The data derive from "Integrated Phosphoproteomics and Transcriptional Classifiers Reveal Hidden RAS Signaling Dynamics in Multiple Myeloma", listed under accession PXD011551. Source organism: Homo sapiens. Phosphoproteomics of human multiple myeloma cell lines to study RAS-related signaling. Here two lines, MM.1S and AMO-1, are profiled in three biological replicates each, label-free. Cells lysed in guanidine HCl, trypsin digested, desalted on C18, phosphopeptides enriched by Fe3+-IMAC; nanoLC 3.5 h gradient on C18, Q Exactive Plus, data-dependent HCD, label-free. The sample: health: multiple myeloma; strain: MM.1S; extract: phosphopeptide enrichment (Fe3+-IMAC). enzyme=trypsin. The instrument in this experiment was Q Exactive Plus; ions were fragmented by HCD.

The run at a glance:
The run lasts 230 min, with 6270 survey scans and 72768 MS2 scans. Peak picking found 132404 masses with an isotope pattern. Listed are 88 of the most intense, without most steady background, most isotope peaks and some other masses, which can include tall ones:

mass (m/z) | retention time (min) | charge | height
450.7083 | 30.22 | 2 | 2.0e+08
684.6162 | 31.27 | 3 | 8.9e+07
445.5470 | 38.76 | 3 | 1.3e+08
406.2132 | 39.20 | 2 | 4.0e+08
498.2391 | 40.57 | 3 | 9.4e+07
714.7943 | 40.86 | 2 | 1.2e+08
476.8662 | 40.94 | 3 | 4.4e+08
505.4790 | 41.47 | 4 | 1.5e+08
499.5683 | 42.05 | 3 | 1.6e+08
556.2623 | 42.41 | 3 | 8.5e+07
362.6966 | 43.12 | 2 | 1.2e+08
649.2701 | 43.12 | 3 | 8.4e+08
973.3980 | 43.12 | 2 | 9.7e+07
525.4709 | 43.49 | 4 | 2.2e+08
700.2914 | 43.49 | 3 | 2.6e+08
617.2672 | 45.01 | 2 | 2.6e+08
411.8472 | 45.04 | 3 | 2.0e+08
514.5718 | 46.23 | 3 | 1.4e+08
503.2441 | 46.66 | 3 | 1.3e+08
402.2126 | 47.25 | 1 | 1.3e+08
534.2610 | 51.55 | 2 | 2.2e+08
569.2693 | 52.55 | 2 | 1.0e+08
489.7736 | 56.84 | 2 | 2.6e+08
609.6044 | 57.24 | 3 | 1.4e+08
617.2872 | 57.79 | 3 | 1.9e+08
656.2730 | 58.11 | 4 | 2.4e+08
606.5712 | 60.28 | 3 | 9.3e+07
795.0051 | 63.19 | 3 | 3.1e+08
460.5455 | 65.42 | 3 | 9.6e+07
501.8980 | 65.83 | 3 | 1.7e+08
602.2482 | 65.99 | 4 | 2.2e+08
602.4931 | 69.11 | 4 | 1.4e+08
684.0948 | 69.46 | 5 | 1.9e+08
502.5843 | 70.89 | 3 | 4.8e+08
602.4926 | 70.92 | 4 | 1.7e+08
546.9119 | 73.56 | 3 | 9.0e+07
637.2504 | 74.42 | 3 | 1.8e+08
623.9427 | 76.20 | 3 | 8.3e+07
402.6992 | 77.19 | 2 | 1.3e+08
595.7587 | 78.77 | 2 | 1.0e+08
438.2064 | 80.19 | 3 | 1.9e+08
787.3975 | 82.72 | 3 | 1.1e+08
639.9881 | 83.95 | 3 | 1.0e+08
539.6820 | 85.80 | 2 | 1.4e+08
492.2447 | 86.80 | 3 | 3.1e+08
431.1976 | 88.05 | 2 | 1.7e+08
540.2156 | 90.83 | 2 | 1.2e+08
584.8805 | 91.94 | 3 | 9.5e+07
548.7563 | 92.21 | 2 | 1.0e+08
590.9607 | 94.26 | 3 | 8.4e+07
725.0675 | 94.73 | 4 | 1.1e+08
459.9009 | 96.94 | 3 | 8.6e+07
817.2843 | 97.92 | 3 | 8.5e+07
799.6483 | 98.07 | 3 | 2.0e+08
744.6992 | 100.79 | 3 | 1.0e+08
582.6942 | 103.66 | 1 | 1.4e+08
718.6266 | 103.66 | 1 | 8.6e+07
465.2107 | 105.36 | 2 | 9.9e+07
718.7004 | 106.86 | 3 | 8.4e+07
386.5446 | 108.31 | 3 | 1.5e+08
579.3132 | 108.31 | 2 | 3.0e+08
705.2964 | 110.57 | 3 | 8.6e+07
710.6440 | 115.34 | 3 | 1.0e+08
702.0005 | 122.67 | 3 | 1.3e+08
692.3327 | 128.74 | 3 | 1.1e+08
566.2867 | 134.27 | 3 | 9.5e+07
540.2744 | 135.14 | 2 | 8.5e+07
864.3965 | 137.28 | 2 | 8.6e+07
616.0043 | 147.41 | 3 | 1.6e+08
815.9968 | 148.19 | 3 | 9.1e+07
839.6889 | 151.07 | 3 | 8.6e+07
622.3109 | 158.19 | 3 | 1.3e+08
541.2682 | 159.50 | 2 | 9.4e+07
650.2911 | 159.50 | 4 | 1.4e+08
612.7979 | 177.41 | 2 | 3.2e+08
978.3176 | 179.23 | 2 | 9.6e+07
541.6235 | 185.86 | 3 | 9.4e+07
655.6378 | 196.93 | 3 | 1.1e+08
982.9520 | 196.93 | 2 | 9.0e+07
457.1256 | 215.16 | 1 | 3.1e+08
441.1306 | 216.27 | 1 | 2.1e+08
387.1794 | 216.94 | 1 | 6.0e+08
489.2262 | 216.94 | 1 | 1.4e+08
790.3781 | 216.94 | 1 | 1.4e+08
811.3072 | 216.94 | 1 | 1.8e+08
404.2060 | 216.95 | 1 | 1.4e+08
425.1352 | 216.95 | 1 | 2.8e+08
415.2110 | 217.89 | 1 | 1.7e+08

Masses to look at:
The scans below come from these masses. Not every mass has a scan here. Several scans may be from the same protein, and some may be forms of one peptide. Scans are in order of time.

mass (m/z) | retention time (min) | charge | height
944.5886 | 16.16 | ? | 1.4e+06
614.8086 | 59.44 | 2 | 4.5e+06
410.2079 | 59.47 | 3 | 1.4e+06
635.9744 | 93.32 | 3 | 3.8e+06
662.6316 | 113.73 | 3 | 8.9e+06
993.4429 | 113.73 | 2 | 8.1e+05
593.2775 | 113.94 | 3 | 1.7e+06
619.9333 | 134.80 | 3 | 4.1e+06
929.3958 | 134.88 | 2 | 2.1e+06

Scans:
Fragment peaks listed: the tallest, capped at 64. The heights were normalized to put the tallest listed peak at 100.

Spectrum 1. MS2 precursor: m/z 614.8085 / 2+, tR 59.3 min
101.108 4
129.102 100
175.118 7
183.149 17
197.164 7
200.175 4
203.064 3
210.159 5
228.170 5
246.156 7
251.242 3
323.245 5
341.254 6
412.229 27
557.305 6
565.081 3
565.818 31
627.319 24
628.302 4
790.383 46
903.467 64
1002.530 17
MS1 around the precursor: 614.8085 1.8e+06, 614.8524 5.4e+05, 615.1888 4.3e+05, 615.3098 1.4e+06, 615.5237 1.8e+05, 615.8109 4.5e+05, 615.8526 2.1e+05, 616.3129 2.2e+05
Candidate sequences: {"KVIYSQPS[Phospho]AR": 0.90, "KVIYS[Phospho]QPSAR": 0.10}
Same sequence; the site is what is uncertain.
Ion assignments (top candidate):
101.108 4 a_1
129.102 100 n/a
175.118 7 y_1
183.149 17 n/a
197.164 7 n/a
200.175 4 a_2
203.064 3 n/a
210.159 5 b_2-H2O
228.170 5 b_2
246.156 7 y_2
251.242 3 n/a
323.245 5 b_3-H2O
341.254 6 b_3
412.229 27 y_4-H3PO4
557.305 6 n/a
565.081 3 n/a
565.818 31 p-H3PO4 2+
627.319 24 y_6-H3PO4
628.302 4 n/a
790.383 46 y_7-H3PO4
903.467 64 y_8-H3PO4
1002.530 17 y_9-H3PO4

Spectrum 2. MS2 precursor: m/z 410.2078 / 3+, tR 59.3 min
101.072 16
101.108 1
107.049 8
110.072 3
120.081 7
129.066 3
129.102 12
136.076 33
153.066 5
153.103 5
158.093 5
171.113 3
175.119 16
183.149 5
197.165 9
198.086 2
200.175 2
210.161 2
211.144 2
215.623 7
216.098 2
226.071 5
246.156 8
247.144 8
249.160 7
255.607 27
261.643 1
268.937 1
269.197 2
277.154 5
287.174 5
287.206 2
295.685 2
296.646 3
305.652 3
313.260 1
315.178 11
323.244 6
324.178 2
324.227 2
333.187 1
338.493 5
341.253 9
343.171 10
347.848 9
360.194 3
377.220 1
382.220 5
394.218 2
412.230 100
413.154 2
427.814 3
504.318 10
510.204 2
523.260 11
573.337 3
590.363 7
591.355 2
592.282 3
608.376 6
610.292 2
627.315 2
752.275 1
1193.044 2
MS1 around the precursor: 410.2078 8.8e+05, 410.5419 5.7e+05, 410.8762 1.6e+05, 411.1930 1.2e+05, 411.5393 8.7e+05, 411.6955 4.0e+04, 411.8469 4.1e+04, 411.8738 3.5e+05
Same neutral mass as scan 1, in a different charge state and at about the same time. The peaks in common include that scan's b_3, y_1 and y_2.
Candidate sequences: {"KVIYSQPS[Phospho]AR": 0.99}
Ion assignments:
101.072 16 immonium Q
101.108 1 a_1
107.049 8 n/a
110.072 3 n/a
120.081 7 n/a
129.066 3 n/a
129.102 12 n/a
136.076 33 immonium Y
153.066 5 n/a
153.103 5 n/a
158.093 5 y_1-NH3
171.113 3 n/a
175.119 16 y_1
183.149 5 n/a
197.165 9 n/a
198.086 2 int SQ-H2O
200.175 2 a_2
210.161 2 b_2-H2O
211.144 2 b_2-NH3
215.623 7 n/a
216.098 2 int SQ
226.071 5 n/a
246.156 8 y_2
247.144 8 n/a
249.160 7 int IY-CO
255.607 27 y_4 2+
261.643 1 n/a
268.937 1 n/a
269.197 2 n/a
277.154 5 int IY
287.174 5 b_5-H2O 2+
287.206 2 n/a
295.685 2 n/a
296.646 3 n/a
305.652 3 n/a
313.260 1 a_3
315.178 11 y_3-H3PO4
323.244 6 b_3-H2O
324.178 2 n/a
324.227 2 b_3-NH3
333.187 1 n/a
338.493 5 n/a
341.253 9 b_3
343.171 10 n/a
347.848 9 n/a
360.194 3 n/a
377.220 1 n/a
382.220 5 n/a
394.218 2 n/a
412.230 100 y_4-H3PO4
413.154 2 y_3
427.814 3 n/a
504.318 10 b_4
510.204 2 y_4
523.260 11 n/a
573.337 3 b_5-H2O
590.363 7 n/a
591.355 2 b_5
592.282 3 n/a
608.376 6 n/a
610.292 2 n/a
627.315 2 y_6-H3PO4
752.275 1 n/a
1193.044 2 n/a

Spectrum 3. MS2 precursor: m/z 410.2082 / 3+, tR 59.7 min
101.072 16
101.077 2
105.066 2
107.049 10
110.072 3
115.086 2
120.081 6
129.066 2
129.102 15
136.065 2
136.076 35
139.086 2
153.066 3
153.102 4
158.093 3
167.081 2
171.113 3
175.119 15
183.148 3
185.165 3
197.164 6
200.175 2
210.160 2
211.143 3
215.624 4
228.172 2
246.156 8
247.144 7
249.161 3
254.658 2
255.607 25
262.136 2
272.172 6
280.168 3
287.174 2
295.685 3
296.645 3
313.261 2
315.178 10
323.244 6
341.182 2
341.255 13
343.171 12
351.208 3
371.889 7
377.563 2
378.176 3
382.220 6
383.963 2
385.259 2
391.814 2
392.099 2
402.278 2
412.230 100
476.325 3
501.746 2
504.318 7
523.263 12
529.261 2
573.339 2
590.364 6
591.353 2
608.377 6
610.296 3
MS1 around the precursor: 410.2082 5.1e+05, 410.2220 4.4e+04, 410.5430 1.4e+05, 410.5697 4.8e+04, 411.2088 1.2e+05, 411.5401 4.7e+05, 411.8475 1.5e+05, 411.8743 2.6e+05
Same neutral mass as scan 1, in a different charge state and at about the same time. Recurring here: that scan's b_2, b_3, y_1 and y_2.
Candidate sequences: {"KVIYSQPS[Phospho]AR": 0.98}
Ion assignments:
101.072 16 immonium Q
101.077 2 n/a
105.066 2 n/a
107.049 10 n/a
110.072 3 n/a
115.086 2 n/a
120.081 6 n/a
129.066 2 n/a
129.102 15 n/a
136.065 2 n/a
136.076 35 immonium Y
139.086 2 n/a
153.066 3 n/a
153.102 4 n/a
158.093 3 y_1-NH3
167.081 2 n/a
171.113 3 n/a
175.119 15 y_1
183.148 3 n/a
185.165 3 n/a
197.164 6 n/a
200.175 2 a_2
210.160 2 b_2-H2O
211.143 3 b_2-NH3
215.624 4 n/a
228.172 2 b_2
246.156 8 y_2
247.144 7 n/a
249.161 3 n/a
254.658 2 n/a
255.607 25 y_4 2+
262.136 2 n/a
272.172 6 n/a
280.168 3 n/a
287.174 2 b_5-H2O 2+
295.685 3 n/a
296.645 3 n/a
313.261 2 a_3
315.178 10 y_3-H3PO4
323.244 6 b_3-H2O
341.182 2 n/a
341.255 13 b_3
343.171 12 n/a
351.208 3 n/a
371.889 7 n/a
377.563 2 n/a
378.176 3 n/a
382.220 6 n/a
383.963 2 n/a
385.259 2 n/a
391.814 2 n/a
392.099 2 n/a
402.278 2 n/a
412.230 100 y_4-H3PO4
476.325 3 a_4
501.746 2 n/a
504.318 7 b_4
523.263 12 n/a
529.261 2 n/a
573.339 2 b_5-H2O
590.364 6 n/a
591.353 2 b_5
608.377 6 n/a
610.296 3 n/a

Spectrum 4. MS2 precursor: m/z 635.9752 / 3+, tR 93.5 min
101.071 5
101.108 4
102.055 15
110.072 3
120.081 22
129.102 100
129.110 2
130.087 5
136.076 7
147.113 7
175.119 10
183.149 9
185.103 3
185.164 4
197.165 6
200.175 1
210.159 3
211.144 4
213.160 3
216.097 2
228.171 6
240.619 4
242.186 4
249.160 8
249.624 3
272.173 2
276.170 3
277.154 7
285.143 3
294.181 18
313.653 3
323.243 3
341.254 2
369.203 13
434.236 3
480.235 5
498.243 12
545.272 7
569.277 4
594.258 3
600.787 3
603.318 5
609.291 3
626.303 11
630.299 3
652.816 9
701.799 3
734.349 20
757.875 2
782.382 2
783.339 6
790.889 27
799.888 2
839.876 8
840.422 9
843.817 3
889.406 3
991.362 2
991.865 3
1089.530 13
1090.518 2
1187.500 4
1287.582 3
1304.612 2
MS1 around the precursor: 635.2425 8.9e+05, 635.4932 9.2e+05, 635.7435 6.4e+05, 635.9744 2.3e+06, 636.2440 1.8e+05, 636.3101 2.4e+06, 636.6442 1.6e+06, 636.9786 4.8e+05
Relative to scan 3, the neutral mass is about 677.30 Da heavier. Recurring here: that scan's b_2 and b_3. Shifted by that mass, divided by the ion's charge: that scan's y_4 2+ to 594.258 (y_10 2+ here).
Candidate sequences: {"KVIYSQPSARS[Phospho]EGEFK": 0.50, "KVIYSQPS[Phospho]ARSEGEFK": 0.45}
Same sequence; the site is what is uncertain.
Ion assignments (top candidate):
101.071 5 immonium Q
101.108 4 a_1
102.055 15 immonium E
110.072 3 n/a
120.081 22 immonium F
129.102 100 y_1-H2O
129.110 2 n/a
130.087 5 y_1-NH3
136.076 7 immonium Y
147.113 7 y_1
175.119 10 n/a
183.149 9 n/a
185.103 3 n/a
185.164 4 int VI-CO
197.165 6 n/a
200.175 1 a_2
210.159 3 b_2-H2O
211.144 4 b_2-NH3
213.160 3 int VI
216.097 2 int SQ
228.171 6 b_2
240.619 4 n/a
242.186 4 n/a
249.160 8 n/a
249.624 3 n/a
272.173 2 n/a
276.170 3 y_2-H2O
277.154 7 y_2-NH3
285.143 3 n/a
294.181 18 y_2
313.653 3 n/a
323.243 3 b_3-H2O
341.254 2 b_3
369.203 13 n/a
434.236 3 n/a
480.235 5 n/a
498.243 12 n/a
545.272 7 y_10-H3PO4 2+
569.277 4 n/a
594.258 3 y_10 2+
600.787 3 n/a
603.318 5 p-H3PO4 3+
609.291 3 y_5
626.303 11 n/a
630.299 3 p-NH3 3+
652.816 9 y_12-H3PO4 2+
701.799 3 y_12 2+
734.349 20 y_13-H3PO4 2+
757.875 2 b_14-H3PO4 2+
782.382 2 n/a
783.339 6 y_13 2+
790.889 27 y_14-H3PO4 2+
799.888 2 n/a
839.876 8 y_14 2+
840.422 9 y_15-H3PO4 2+
843.817 3 n/a
889.406 3 y_15 2+
991.362 2 n/a
991.865 3 n/a
1089.530 13 y_10-H3PO4
1090.518 2 n/a
1187.500 4 y_10
1287.582 3 n/a
1304.612 2 y_12-H3PO4

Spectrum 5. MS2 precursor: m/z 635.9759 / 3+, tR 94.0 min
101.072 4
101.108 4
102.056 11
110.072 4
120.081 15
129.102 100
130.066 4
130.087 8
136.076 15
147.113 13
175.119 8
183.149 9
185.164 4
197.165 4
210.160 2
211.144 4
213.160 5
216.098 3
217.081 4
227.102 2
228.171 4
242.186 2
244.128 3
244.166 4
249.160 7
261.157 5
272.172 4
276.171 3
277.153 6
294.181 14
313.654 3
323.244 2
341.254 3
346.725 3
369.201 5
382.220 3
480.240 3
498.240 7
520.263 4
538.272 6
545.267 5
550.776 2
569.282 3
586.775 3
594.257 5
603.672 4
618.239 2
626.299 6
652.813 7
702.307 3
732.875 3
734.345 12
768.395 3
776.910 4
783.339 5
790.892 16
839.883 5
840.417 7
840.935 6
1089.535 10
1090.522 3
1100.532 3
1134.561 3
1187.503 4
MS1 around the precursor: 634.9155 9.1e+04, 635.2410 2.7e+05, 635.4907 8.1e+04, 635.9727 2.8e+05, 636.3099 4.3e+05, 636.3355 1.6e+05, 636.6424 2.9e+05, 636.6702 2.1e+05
Compared with scan 3, the neutral mass is about 677.30 Da heavier. Recurring here: scan 3's b_2 and b_3. Shifted by that mass, divided by the ion's charge: scan 3's y_4 2+ to 594.257 (y_10 2+ here).
Candidate sequences: {"KVIYSQPSARS[Phospho]EGEFK": 0.55, "KVIYSQPS[Phospho]ARSEGEFK": 0.45}
Same sequence; the site is what is uncertain.
Ion assignments (top candidate):
101.072 4 immonium Q
101.108 4 a_1
102.056 11 immonium E
110.072 4 n/a
120.081 15 immonium F
129.102 100 y_1-H2O
130.066 4 n/a
130.087 8 y_1-NH3
136.076 15 immonium Y
147.113 13 y_1
175.119 8 n/a
183.149 9 n/a
185.164 4 n/a
197.165 4 n/a
210.160 2 b_2-H2O
211.144 4 b_2-NH3
213.160 5 n/a
216.098 3 n/a
217.081 4 n/a
227.102 2 n/a
228.171 4 b_2
242.186 2 n/a
244.128 3 n/a
244.166 4 n/a
249.160 7 n/a
261.157 5 n/a
272.172 4 n/a
276.171 3 y_2-H2O
277.153 6 y_2-NH3
294.181 14 y_2
313.654 3 n/a
323.244 2 b_3-H2O
341.254 3 b_3
346.725 3 n/a
369.201 5 n/a
382.220 3 n/a
480.240 3 y_4
498.240 7 n/a
520.263 4 n/a
538.272 6 n/a
545.267 5 y_10-H3PO4 2+
550.776 2 n/a
569.282 3 n/a
586.775 3 n/a
594.257 5 y_10 2+
603.672 4 n/a
618.239 2 n/a
626.299 6 n/a
652.813 7 y_12-H3PO4 2+
702.307 3 n/a
732.875 3 n/a
734.345 12 y_13-H3PO4 2+
768.395 3 n/a
776.910 4 n/a
783.339 5 y_13 2+
790.892 16 y_14-H3PO4 2+
839.883 5 y_14 2+
840.417 7 y_15-H3PO4 2+
840.935 6 n/a
1089.535 10 y_10-H3PO4
1090.522 3 n/a
1100.532 3 n/a
1134.561 3 n/a
1187.503 4 y_10

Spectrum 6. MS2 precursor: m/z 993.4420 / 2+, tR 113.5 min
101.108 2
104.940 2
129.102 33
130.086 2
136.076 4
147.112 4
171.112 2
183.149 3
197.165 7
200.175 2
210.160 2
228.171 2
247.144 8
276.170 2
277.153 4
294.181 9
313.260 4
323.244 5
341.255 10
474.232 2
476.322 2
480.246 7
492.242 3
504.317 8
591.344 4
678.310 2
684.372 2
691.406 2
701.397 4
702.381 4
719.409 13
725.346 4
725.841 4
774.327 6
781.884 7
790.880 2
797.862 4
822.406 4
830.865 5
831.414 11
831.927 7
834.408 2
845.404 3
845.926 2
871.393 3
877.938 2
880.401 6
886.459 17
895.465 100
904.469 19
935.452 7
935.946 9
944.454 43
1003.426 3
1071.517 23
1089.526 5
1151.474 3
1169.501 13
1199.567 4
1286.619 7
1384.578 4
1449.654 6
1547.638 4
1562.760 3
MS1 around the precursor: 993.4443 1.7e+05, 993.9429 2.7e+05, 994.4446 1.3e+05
Relative to scan 3, this peptide measures about 757.27 Da heavier. Recurring here: that scan's b_2, b_3, b_4 and b_5. Moved by the same mass: that scan's y_2 to 1003.426 (y_8 here).
Candidate sequences: {"KVIYSQPS[Phospho]ARS[Phospho]EGEFK": 0.99}
Ion assignments:
101.108 2 a_1
104.940 2 n/a
129.102 33 y_1-H2O
130.086 2 y_1-NH3
136.076 4 immonium Y
147.112 4 y_1
171.112 2 n/a
183.149 3 n/a
197.165 7 n/a
200.175 2 a_2
210.160 2 b_2-H2O
228.171 2 b_2
247.144 8 n/a
276.170 2 y_2-H2O
277.153 4 y_2-NH3
294.181 9 y_2
313.260 4 a_3
323.244 5 b_3-H2O
341.255 10 b_3
474.232 2 n/a
476.322 2 a_4
480.246 7 y_4
492.242 3 int IYSQ
504.317 8 b_4
591.344 4 b_5
678.310 2 y_6-H3PO4
684.372 2 n/a
691.406 2 n/a
701.397 4 b_6-H2O
702.381 4 b_6-NH3
719.409 13 b_6
725.346 4 n/a
725.841 4 n/a
774.327 6 y_13-H3PO4 2+
781.884 7 n/a
790.880 2 n/a
797.862 4 b_14-H3PO4 2+
822.406 4 n/a
830.865 5 y_14-H3PO4 2+
831.414 11 n/a
831.927 7 n/a
834.408 2 y_7-H3PO4
845.404 3 n/a
845.926 2 n/a
871.393 3 b_15-H3PO4 2+
877.938 2 n/a
880.401 6 y_15-H3PO4 2+
886.459 17 n/a
895.465 100 n/a
904.469 19 n/a
935.452 7 n/a
935.946 9 n/a
944.454 43 p-H3PO4 2+
1003.426 3 y_8
1071.517 23 n/a
1089.526 5 n/a
1151.474 3 n/a
1169.501 13 y_10-H3PO4
1199.567 4 n/a
1286.619 7 n/a
1384.578 4 y_12-H3PO4
1449.654 6 n/a
1547.638 4 y_13-H3PO4
1562.760 3 n/a

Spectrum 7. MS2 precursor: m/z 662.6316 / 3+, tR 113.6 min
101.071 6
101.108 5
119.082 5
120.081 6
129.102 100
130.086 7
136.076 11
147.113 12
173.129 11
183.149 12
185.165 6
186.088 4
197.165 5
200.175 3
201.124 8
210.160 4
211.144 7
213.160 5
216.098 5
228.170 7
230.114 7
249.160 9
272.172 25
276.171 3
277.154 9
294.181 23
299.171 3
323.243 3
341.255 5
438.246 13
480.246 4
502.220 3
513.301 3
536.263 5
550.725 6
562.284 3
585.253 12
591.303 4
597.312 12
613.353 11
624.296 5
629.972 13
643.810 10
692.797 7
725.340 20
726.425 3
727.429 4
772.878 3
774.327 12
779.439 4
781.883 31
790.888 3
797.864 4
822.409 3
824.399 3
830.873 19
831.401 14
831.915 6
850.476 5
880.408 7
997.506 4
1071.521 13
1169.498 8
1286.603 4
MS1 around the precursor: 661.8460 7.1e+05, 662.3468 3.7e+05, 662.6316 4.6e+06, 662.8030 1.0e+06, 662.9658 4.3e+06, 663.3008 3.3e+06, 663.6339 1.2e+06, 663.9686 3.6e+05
The same neutral mass as scan 6, at another charge and at about the same time. Recurring here: that scan's b_2, b_3, y_1, y_2 and y_4.
Candidate sequences: {"KVIYSQPS[Phospho]ARS[Phospho]EGEFK": 0.98}
Ion assignments:
101.071 6 immonium Q
101.108 5 a_1
119.082 5 n/a
120.081 6 immonium F
129.102 100 y_1-H2O
130.086 7 y_1-NH3
136.076 11 immonium Y
147.113 12 y_1
173.129 11 n/a
183.149 12 n/a
185.165 6 n/a
186.088 4 n/a
197.165 5 n/a
200.175 3 a_2
201.124 8 n/a
210.160 4 b_2-H2O
211.144 7 b_2-NH3
213.160 5 n/a
216.098 5 n/a
228.170 7 b_2
230.114 7 n/a
249.160 9 n/a
272.172 25 n/a
276.171 3 y_2-H2O
277.154 9 y_2-NH3
294.181 23 y_2
299.171 3 n/a
323.243 3 b_3-H2O
341.255 5 b_3
438.246 13 n/a
480.246 4 y_4
502.220 3 y_8 2+
513.301 3 n/a
536.263 5 n/a
550.725 6 n/a
562.284 3 n/a
585.253 12 y_10-H3PO4 2+
591.303 4 n/a
597.312 12 n/a
613.353 11 n/a
624.296 5 n/a
629.972 13 p-H3PO4 3+
643.810 10 n/a
692.797 7 y_12-H3PO4 2+
725.340 20 n/a
726.425 3 n/a
727.429 4 n/a
772.878 3 n/a
774.327 12 y_13-H3PO4 2+
779.439 4 n/a
781.883 31 n/a
790.888 3 n/a
797.864 4 b_14-H3PO4 2+
822.409 3 n/a
824.399 3 n/a
830.873 19 y_14-H3PO4 2+
831.401 14 n/a
831.915 6 n/a
850.476 5 n/a
880.408 7 y_15-H3PO4 2+
997.506 4 n/a
1071.521 13 n/a
1169.498 8 y_10-H3PO4
1286.603 4 n/a

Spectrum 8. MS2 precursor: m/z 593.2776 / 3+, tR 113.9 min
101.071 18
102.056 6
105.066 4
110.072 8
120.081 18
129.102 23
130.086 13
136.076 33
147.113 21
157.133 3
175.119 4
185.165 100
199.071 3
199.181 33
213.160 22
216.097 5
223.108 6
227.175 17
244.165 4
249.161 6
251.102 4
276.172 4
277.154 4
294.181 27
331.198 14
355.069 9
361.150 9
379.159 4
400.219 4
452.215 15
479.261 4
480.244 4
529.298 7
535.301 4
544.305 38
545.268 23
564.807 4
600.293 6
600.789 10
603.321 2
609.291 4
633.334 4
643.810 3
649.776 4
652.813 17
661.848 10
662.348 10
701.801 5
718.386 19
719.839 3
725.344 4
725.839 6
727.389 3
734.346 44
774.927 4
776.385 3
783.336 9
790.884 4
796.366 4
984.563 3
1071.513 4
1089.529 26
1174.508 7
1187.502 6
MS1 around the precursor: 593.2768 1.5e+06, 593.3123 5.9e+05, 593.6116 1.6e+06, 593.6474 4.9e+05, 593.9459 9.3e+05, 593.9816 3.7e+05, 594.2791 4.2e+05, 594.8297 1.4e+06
Against scan 6, the neutral mass is about 208.06 Da lighter. The peaks in common include scan 6's y_1, y_2 and y_4.
Candidate sequences: {"VIYSQPSARS[Phospho]EGEFK": 0.55, "VIYSQPS[Phospho]ARSEGEFK": 0.45}
Same sequence; the site is what is uncertain.
Ion assignments (top candidate):
101.071 18 immonium Q
102.056 6 immonium E
105.066 4 n/a
110.072 8 n/a
120.081 18 immonium F
129.102 23 y_1-H2O
130.086 13 y_1-NH3
136.076 33 immonium Y
147.113 21 y_1
157.133 3 n/a
175.119 4 n/a
185.165 100 a_2
199.071 3 n/a
199.181 33 n/a
213.160 22 b_2
216.097 5 int SQ
223.108 6 int YS-CO
227.175 17 n/a
244.165 4 n/a
249.161 6 n/a
251.102 4 int YS
276.172 4 y_2-H2O
277.154 4 y_2-NH3
294.181 27 y_2
331.198 14 n/a
355.069 9 n/a
361.150 9 int YSQ-H2O
379.159 4 int YSQ
400.219 4 n/a
452.215 15 n/a
479.261 4 n/a
480.244 4 y_4
529.298 7 n/a
535.301 4 n/a
544.305 38 n/a
545.268 23 y_10-H3PO4 2+
564.807 4 n/a
600.293 6 n/a
600.789 10 n/a
603.321 2 n/a
609.291 4 y_5
633.334 4 n/a
643.810 3 n/a
649.776 4 y_11-NH3 2+
652.813 17 y_12-H3PO4 2+
661.848 10 n/a
662.348 10 n/a
701.801 5 y_12 2+
718.386 19 n/a
719.839 3 n/a
725.344 4 n/a
725.839 6 n/a
727.389 3 n/a
734.346 44 y_13-H3PO4 2+
774.927 4 n/a
776.385 3 n/a
783.336 9 y_13 2+
790.884 4 y_14-H3PO4 2+
796.366 4 n/a
984.563 3 n/a
1071.513 4 n/a
1089.529 26 y_10-H3PO4
1174.508 7 n/a
1187.502 6 y_10

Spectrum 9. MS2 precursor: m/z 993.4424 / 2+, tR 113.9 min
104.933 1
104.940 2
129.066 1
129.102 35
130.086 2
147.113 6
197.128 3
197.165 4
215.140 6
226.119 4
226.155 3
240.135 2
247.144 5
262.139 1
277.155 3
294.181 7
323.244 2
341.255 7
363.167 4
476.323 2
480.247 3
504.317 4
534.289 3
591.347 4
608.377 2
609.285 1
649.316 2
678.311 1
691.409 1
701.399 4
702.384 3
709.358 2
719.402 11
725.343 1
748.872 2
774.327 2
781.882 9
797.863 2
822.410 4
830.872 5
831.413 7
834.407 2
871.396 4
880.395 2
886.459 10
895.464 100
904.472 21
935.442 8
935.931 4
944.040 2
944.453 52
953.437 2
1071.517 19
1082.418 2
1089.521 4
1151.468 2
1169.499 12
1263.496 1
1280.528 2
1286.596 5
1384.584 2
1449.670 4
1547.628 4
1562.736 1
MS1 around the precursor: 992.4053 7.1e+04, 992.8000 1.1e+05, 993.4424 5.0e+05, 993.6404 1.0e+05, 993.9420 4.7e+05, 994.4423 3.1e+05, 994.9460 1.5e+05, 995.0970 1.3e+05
Same precursor as scan 6 and at about the same time. Shared peaks include scan 6's b_3, b_4, b_5, b_6, y_1, y_2 and y_4.
Candidate sequences: {"KVIYSQPS[Phospho]ARS[Phospho]EGEFK": 0.99}
Ion assignments:
104.933 1 n/a
104.940 2 n/a
129.066 1 n/a
129.102 35 y_1-H2O
130.086 2 y_1-NH3
147.113 6 y_1
197.128 3 n/a
197.165 4 n/a
215.140 6 n/a
226.119 4 n/a
226.155 3 n/a
240.135 2 n/a
247.144 5 n/a
262.139 1 n/a
277.155 3 y_2-NH3
294.181 7 y_2
323.244 2 b_3-H2O
341.255 7 b_3
363.167 4 n/a
476.323 2 a_4
480.247 3 y_4
504.317 4 b_4
534.289 3 n/a
591.347 4 b_5
608.377 2 n/a
609.285 1 y_5
649.316 2 n/a
678.311 1 y_6-H3PO4
691.409 1 a_6
701.399 4 b_6-H2O
702.384 3 b_6-NH3
709.358 2 n/a
719.402 11 b_6
725.343 1 n/a
748.872 2 n/a
774.327 2 y_13-H3PO4 2+
781.882 9 n/a
797.863 2 b_14-H3PO4 2+
822.410 4 n/a
830.872 5 y_14-H3PO4 2+
831.413 7 n/a
834.407 2 y_7-H3PO4
871.396 4 b_15-H3PO4 2+
880.395 2 y_15-H3PO4 2+
886.459 10 n/a
895.464 100 n/a
904.472 21 n/a
935.442 8 n/a
935.931 4 n/a
944.040 2 n/a
944.453 52 p-H3PO4 2+
953.437 2 n/a
1071.517 19 n/a
1082.418 2 n/a
1089.521 4 n/a
1151.468 2 n/a
1169.499 12 y_10-H3PO4
1263.496 1 n/a
1280.528 2 n/a
1286.596 5 n/a
1384.584 2 y_12-H3PO4
1449.670 4 n/a
1547.628 4 y_13-H3PO4
1562.736 1 n/a

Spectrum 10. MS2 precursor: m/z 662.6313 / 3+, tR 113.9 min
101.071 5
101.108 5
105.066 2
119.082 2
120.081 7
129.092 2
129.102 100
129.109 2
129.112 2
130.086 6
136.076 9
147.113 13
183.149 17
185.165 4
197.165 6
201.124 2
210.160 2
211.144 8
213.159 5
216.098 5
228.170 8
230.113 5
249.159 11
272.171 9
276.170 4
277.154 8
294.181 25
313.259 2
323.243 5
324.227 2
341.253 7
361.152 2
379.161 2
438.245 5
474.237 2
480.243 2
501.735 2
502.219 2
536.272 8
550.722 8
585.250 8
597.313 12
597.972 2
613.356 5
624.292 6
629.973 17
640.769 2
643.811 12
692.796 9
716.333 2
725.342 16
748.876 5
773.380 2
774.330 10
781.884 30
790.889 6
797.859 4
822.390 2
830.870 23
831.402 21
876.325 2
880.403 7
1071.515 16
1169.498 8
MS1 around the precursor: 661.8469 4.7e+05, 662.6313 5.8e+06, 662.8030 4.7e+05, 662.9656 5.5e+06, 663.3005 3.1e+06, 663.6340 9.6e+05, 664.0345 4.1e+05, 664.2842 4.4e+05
Same precursor as scan 7 and at about the same time. The peaks in common include that scan's b_2, b_3, y_1, y_2, y_4 and y_8 2+.
Candidate sequences: {"KVIYSQPS[Phospho]ARS[Phospho]EGEFK": 0.98}
Ion assignments:
101.071 5 immonium Q
101.108 5 a_1
105.066 2 n/a
119.082 2 n/a
120.081 7 immonium F
129.092 2 n/a
129.102 100 y_1-H2O
129.109 2 n/a
129.112 2 immonium R
130.086 6 y_1-NH3
136.076 9 immonium Y
147.113 13 y_1
183.149 17 n/a
185.165 4 n/a
197.165 6 n/a
201.124 2 n/a
210.160 2 b_2-H2O
211.144 8 b_2-NH3
213.159 5 n/a
216.098 5 n/a
228.170 8 b_2
230.113 5 n/a
249.159 11 n/a
272.171 9 n/a
276.170 4 y_2-H2O
277.154 8 y_2-NH3
294.181 25 y_2
313.259 2 a_3
323.243 5 b_3-H2O
324.227 2 b_3-NH3
341.253 7 b_3
361.152 2 int YSQ-H2O
379.161 2 int YSQ
438.245 5 n/a
474.237 2 n/a
480.243 2 y_4
501.735 2 n/a
502.219 2 y_8 2+
536.272 8 n/a
550.722 8 n/a
585.250 8 y_10-H3PO4 2+
597.313 12 n/a
597.972 2 n/a
613.356 5 n/a
624.292 6 n/a
629.973 17 p-H3PO4 3+
640.769 2 n/a
643.811 12 n/a
692.796 9 y_12-H3PO4 2+
716.333 2 n/a
725.342 16 n/a
748.876 5 n/a
773.380 2 n/a
774.330 10 y_13-H3PO4 2+
781.884 30 n/a
790.889 6 n/a
797.859 4 b_14-H3PO4 2+
822.390 2 n/a
830.870 23 y_14-H3PO4 2+
831.402 21 n/a
876.325 2 n/a
880.403 7 y_15-H3PO4 2+
1071.515 16 n/a
1169.498 8 y_10-H3PO4

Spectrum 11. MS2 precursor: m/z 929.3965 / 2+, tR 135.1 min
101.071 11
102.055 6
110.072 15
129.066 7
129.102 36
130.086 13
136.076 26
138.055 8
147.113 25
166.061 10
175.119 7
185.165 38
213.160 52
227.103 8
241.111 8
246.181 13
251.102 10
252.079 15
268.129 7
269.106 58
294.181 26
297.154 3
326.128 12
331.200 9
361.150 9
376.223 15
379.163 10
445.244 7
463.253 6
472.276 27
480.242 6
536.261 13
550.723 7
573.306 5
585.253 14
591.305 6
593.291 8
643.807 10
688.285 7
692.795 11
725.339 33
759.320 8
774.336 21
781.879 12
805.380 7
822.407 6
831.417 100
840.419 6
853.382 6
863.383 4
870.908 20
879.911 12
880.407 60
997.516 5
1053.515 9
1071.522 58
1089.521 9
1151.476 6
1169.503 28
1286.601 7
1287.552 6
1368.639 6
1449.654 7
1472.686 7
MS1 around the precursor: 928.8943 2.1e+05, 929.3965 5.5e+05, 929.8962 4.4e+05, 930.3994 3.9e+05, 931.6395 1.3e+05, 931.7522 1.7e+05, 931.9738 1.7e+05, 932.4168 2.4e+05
Compared with scan 6, this peptide measures about 128.09 Da lighter. Shared peaks include that scan's y_1, y_2 and y_4. Shifted by that mass: scan 6's b_3 to 213.160 (b_2 here), b_4 to 376.223 (b_3 here), b_5 to 463.253 (b_4 here).
Candidate sequences: {"VIYSQPS[Phospho]ARS[Phospho]EGEFK": 0.99}
Ion assignments:
101.071 11 immonium Q
102.055 6 immonium E
110.072 15 n/a
129.066 7 n/a
129.102 36 y_1-H2O
130.086 13 y_1-NH3
136.076 26 immonium Y
138.055 8 n/a
147.113 25 y_1
166.061 10 n/a
175.119 7 n/a
185.165 38 a_2
213.160 52 b_2
227.103 8 n/a
241.111 8 n/a
246.181 13 n/a
251.102 10 n/a
252.079 15 n/a
268.129 7 n/a
269.106 58 n/a
294.181 26 y_2
297.154 3 n/a
326.128 12 n/a
331.200 9 n/a
361.150 9 int YSQ-H2O
376.223 15 b_3
379.163 10 int YSQ
445.244 7 b_4-H2O
463.253 6 b_4
472.276 27 n/a
480.242 6 y_4
536.261 13 n/a
550.723 7 n/a
573.306 5 b_5-H2O
585.253 14 y_10-H3PO4 2+
591.305 6 n/a
593.291 8 n/a
643.807 10 n/a
688.285 7 n/a
692.795 11 y_12-H3PO4 2+
725.339 33 n/a
759.320 8 n/a
774.336 21 y_13-H3PO4 2+
781.879 12 n/a
805.380 7 n/a
822.407 6 n/a
831.417 100 n/a
840.419 6 n/a
853.382 6 n/a
863.383 4 n/a
870.908 20 n/a
879.911 12 n/a
880.407 60 p-H3PO4 2+
997.516 5 n/a
1053.515 9 n/a
1071.522 58 n/a
1089.521 9 n/a
1151.476 6 n/a
1169.503 28 y_10-H3PO4
1286.601 7 n/a
1287.552 6 n/a
1368.639 6 n/a
1449.654 7 n/a
1472.686 7 n/a

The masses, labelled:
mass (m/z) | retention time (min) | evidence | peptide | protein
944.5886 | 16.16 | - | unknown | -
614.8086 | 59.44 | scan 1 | KVIYSQPS[Phospho]AR (site uncertain) | F11R
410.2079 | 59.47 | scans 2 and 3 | KVIYSQPS[Phospho]AR | F11R
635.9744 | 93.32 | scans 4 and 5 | KVIYSQPSARS[Phospho]EGEFK (site uncertain) | F11R
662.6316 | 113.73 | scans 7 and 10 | KVIYSQPS[Phospho]ARS[Phospho]EGEFK | F11R
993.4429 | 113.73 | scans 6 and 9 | KVIYSQPS[Phospho]ARS[Phospho]EGEFK | F11R
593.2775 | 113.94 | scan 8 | VIYSQPSARS[Phospho]EGEFK (site uncertain) | F11R
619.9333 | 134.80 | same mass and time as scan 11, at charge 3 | VIYSQPS[Phospho]ARS[Phospho]EGEFK | F11R
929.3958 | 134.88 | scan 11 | VIYSQPS[Phospho]ARS[Phospho]EGEFK | F11R

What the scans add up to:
- Scans 1, 2, 3, 4, 5, 6, 7, 8, 9, 10 and 11: 3 peptides of Junctional adhesion molecule A (F11R, Q9Y624). These scans cover residues 277-292 of its 299 residues.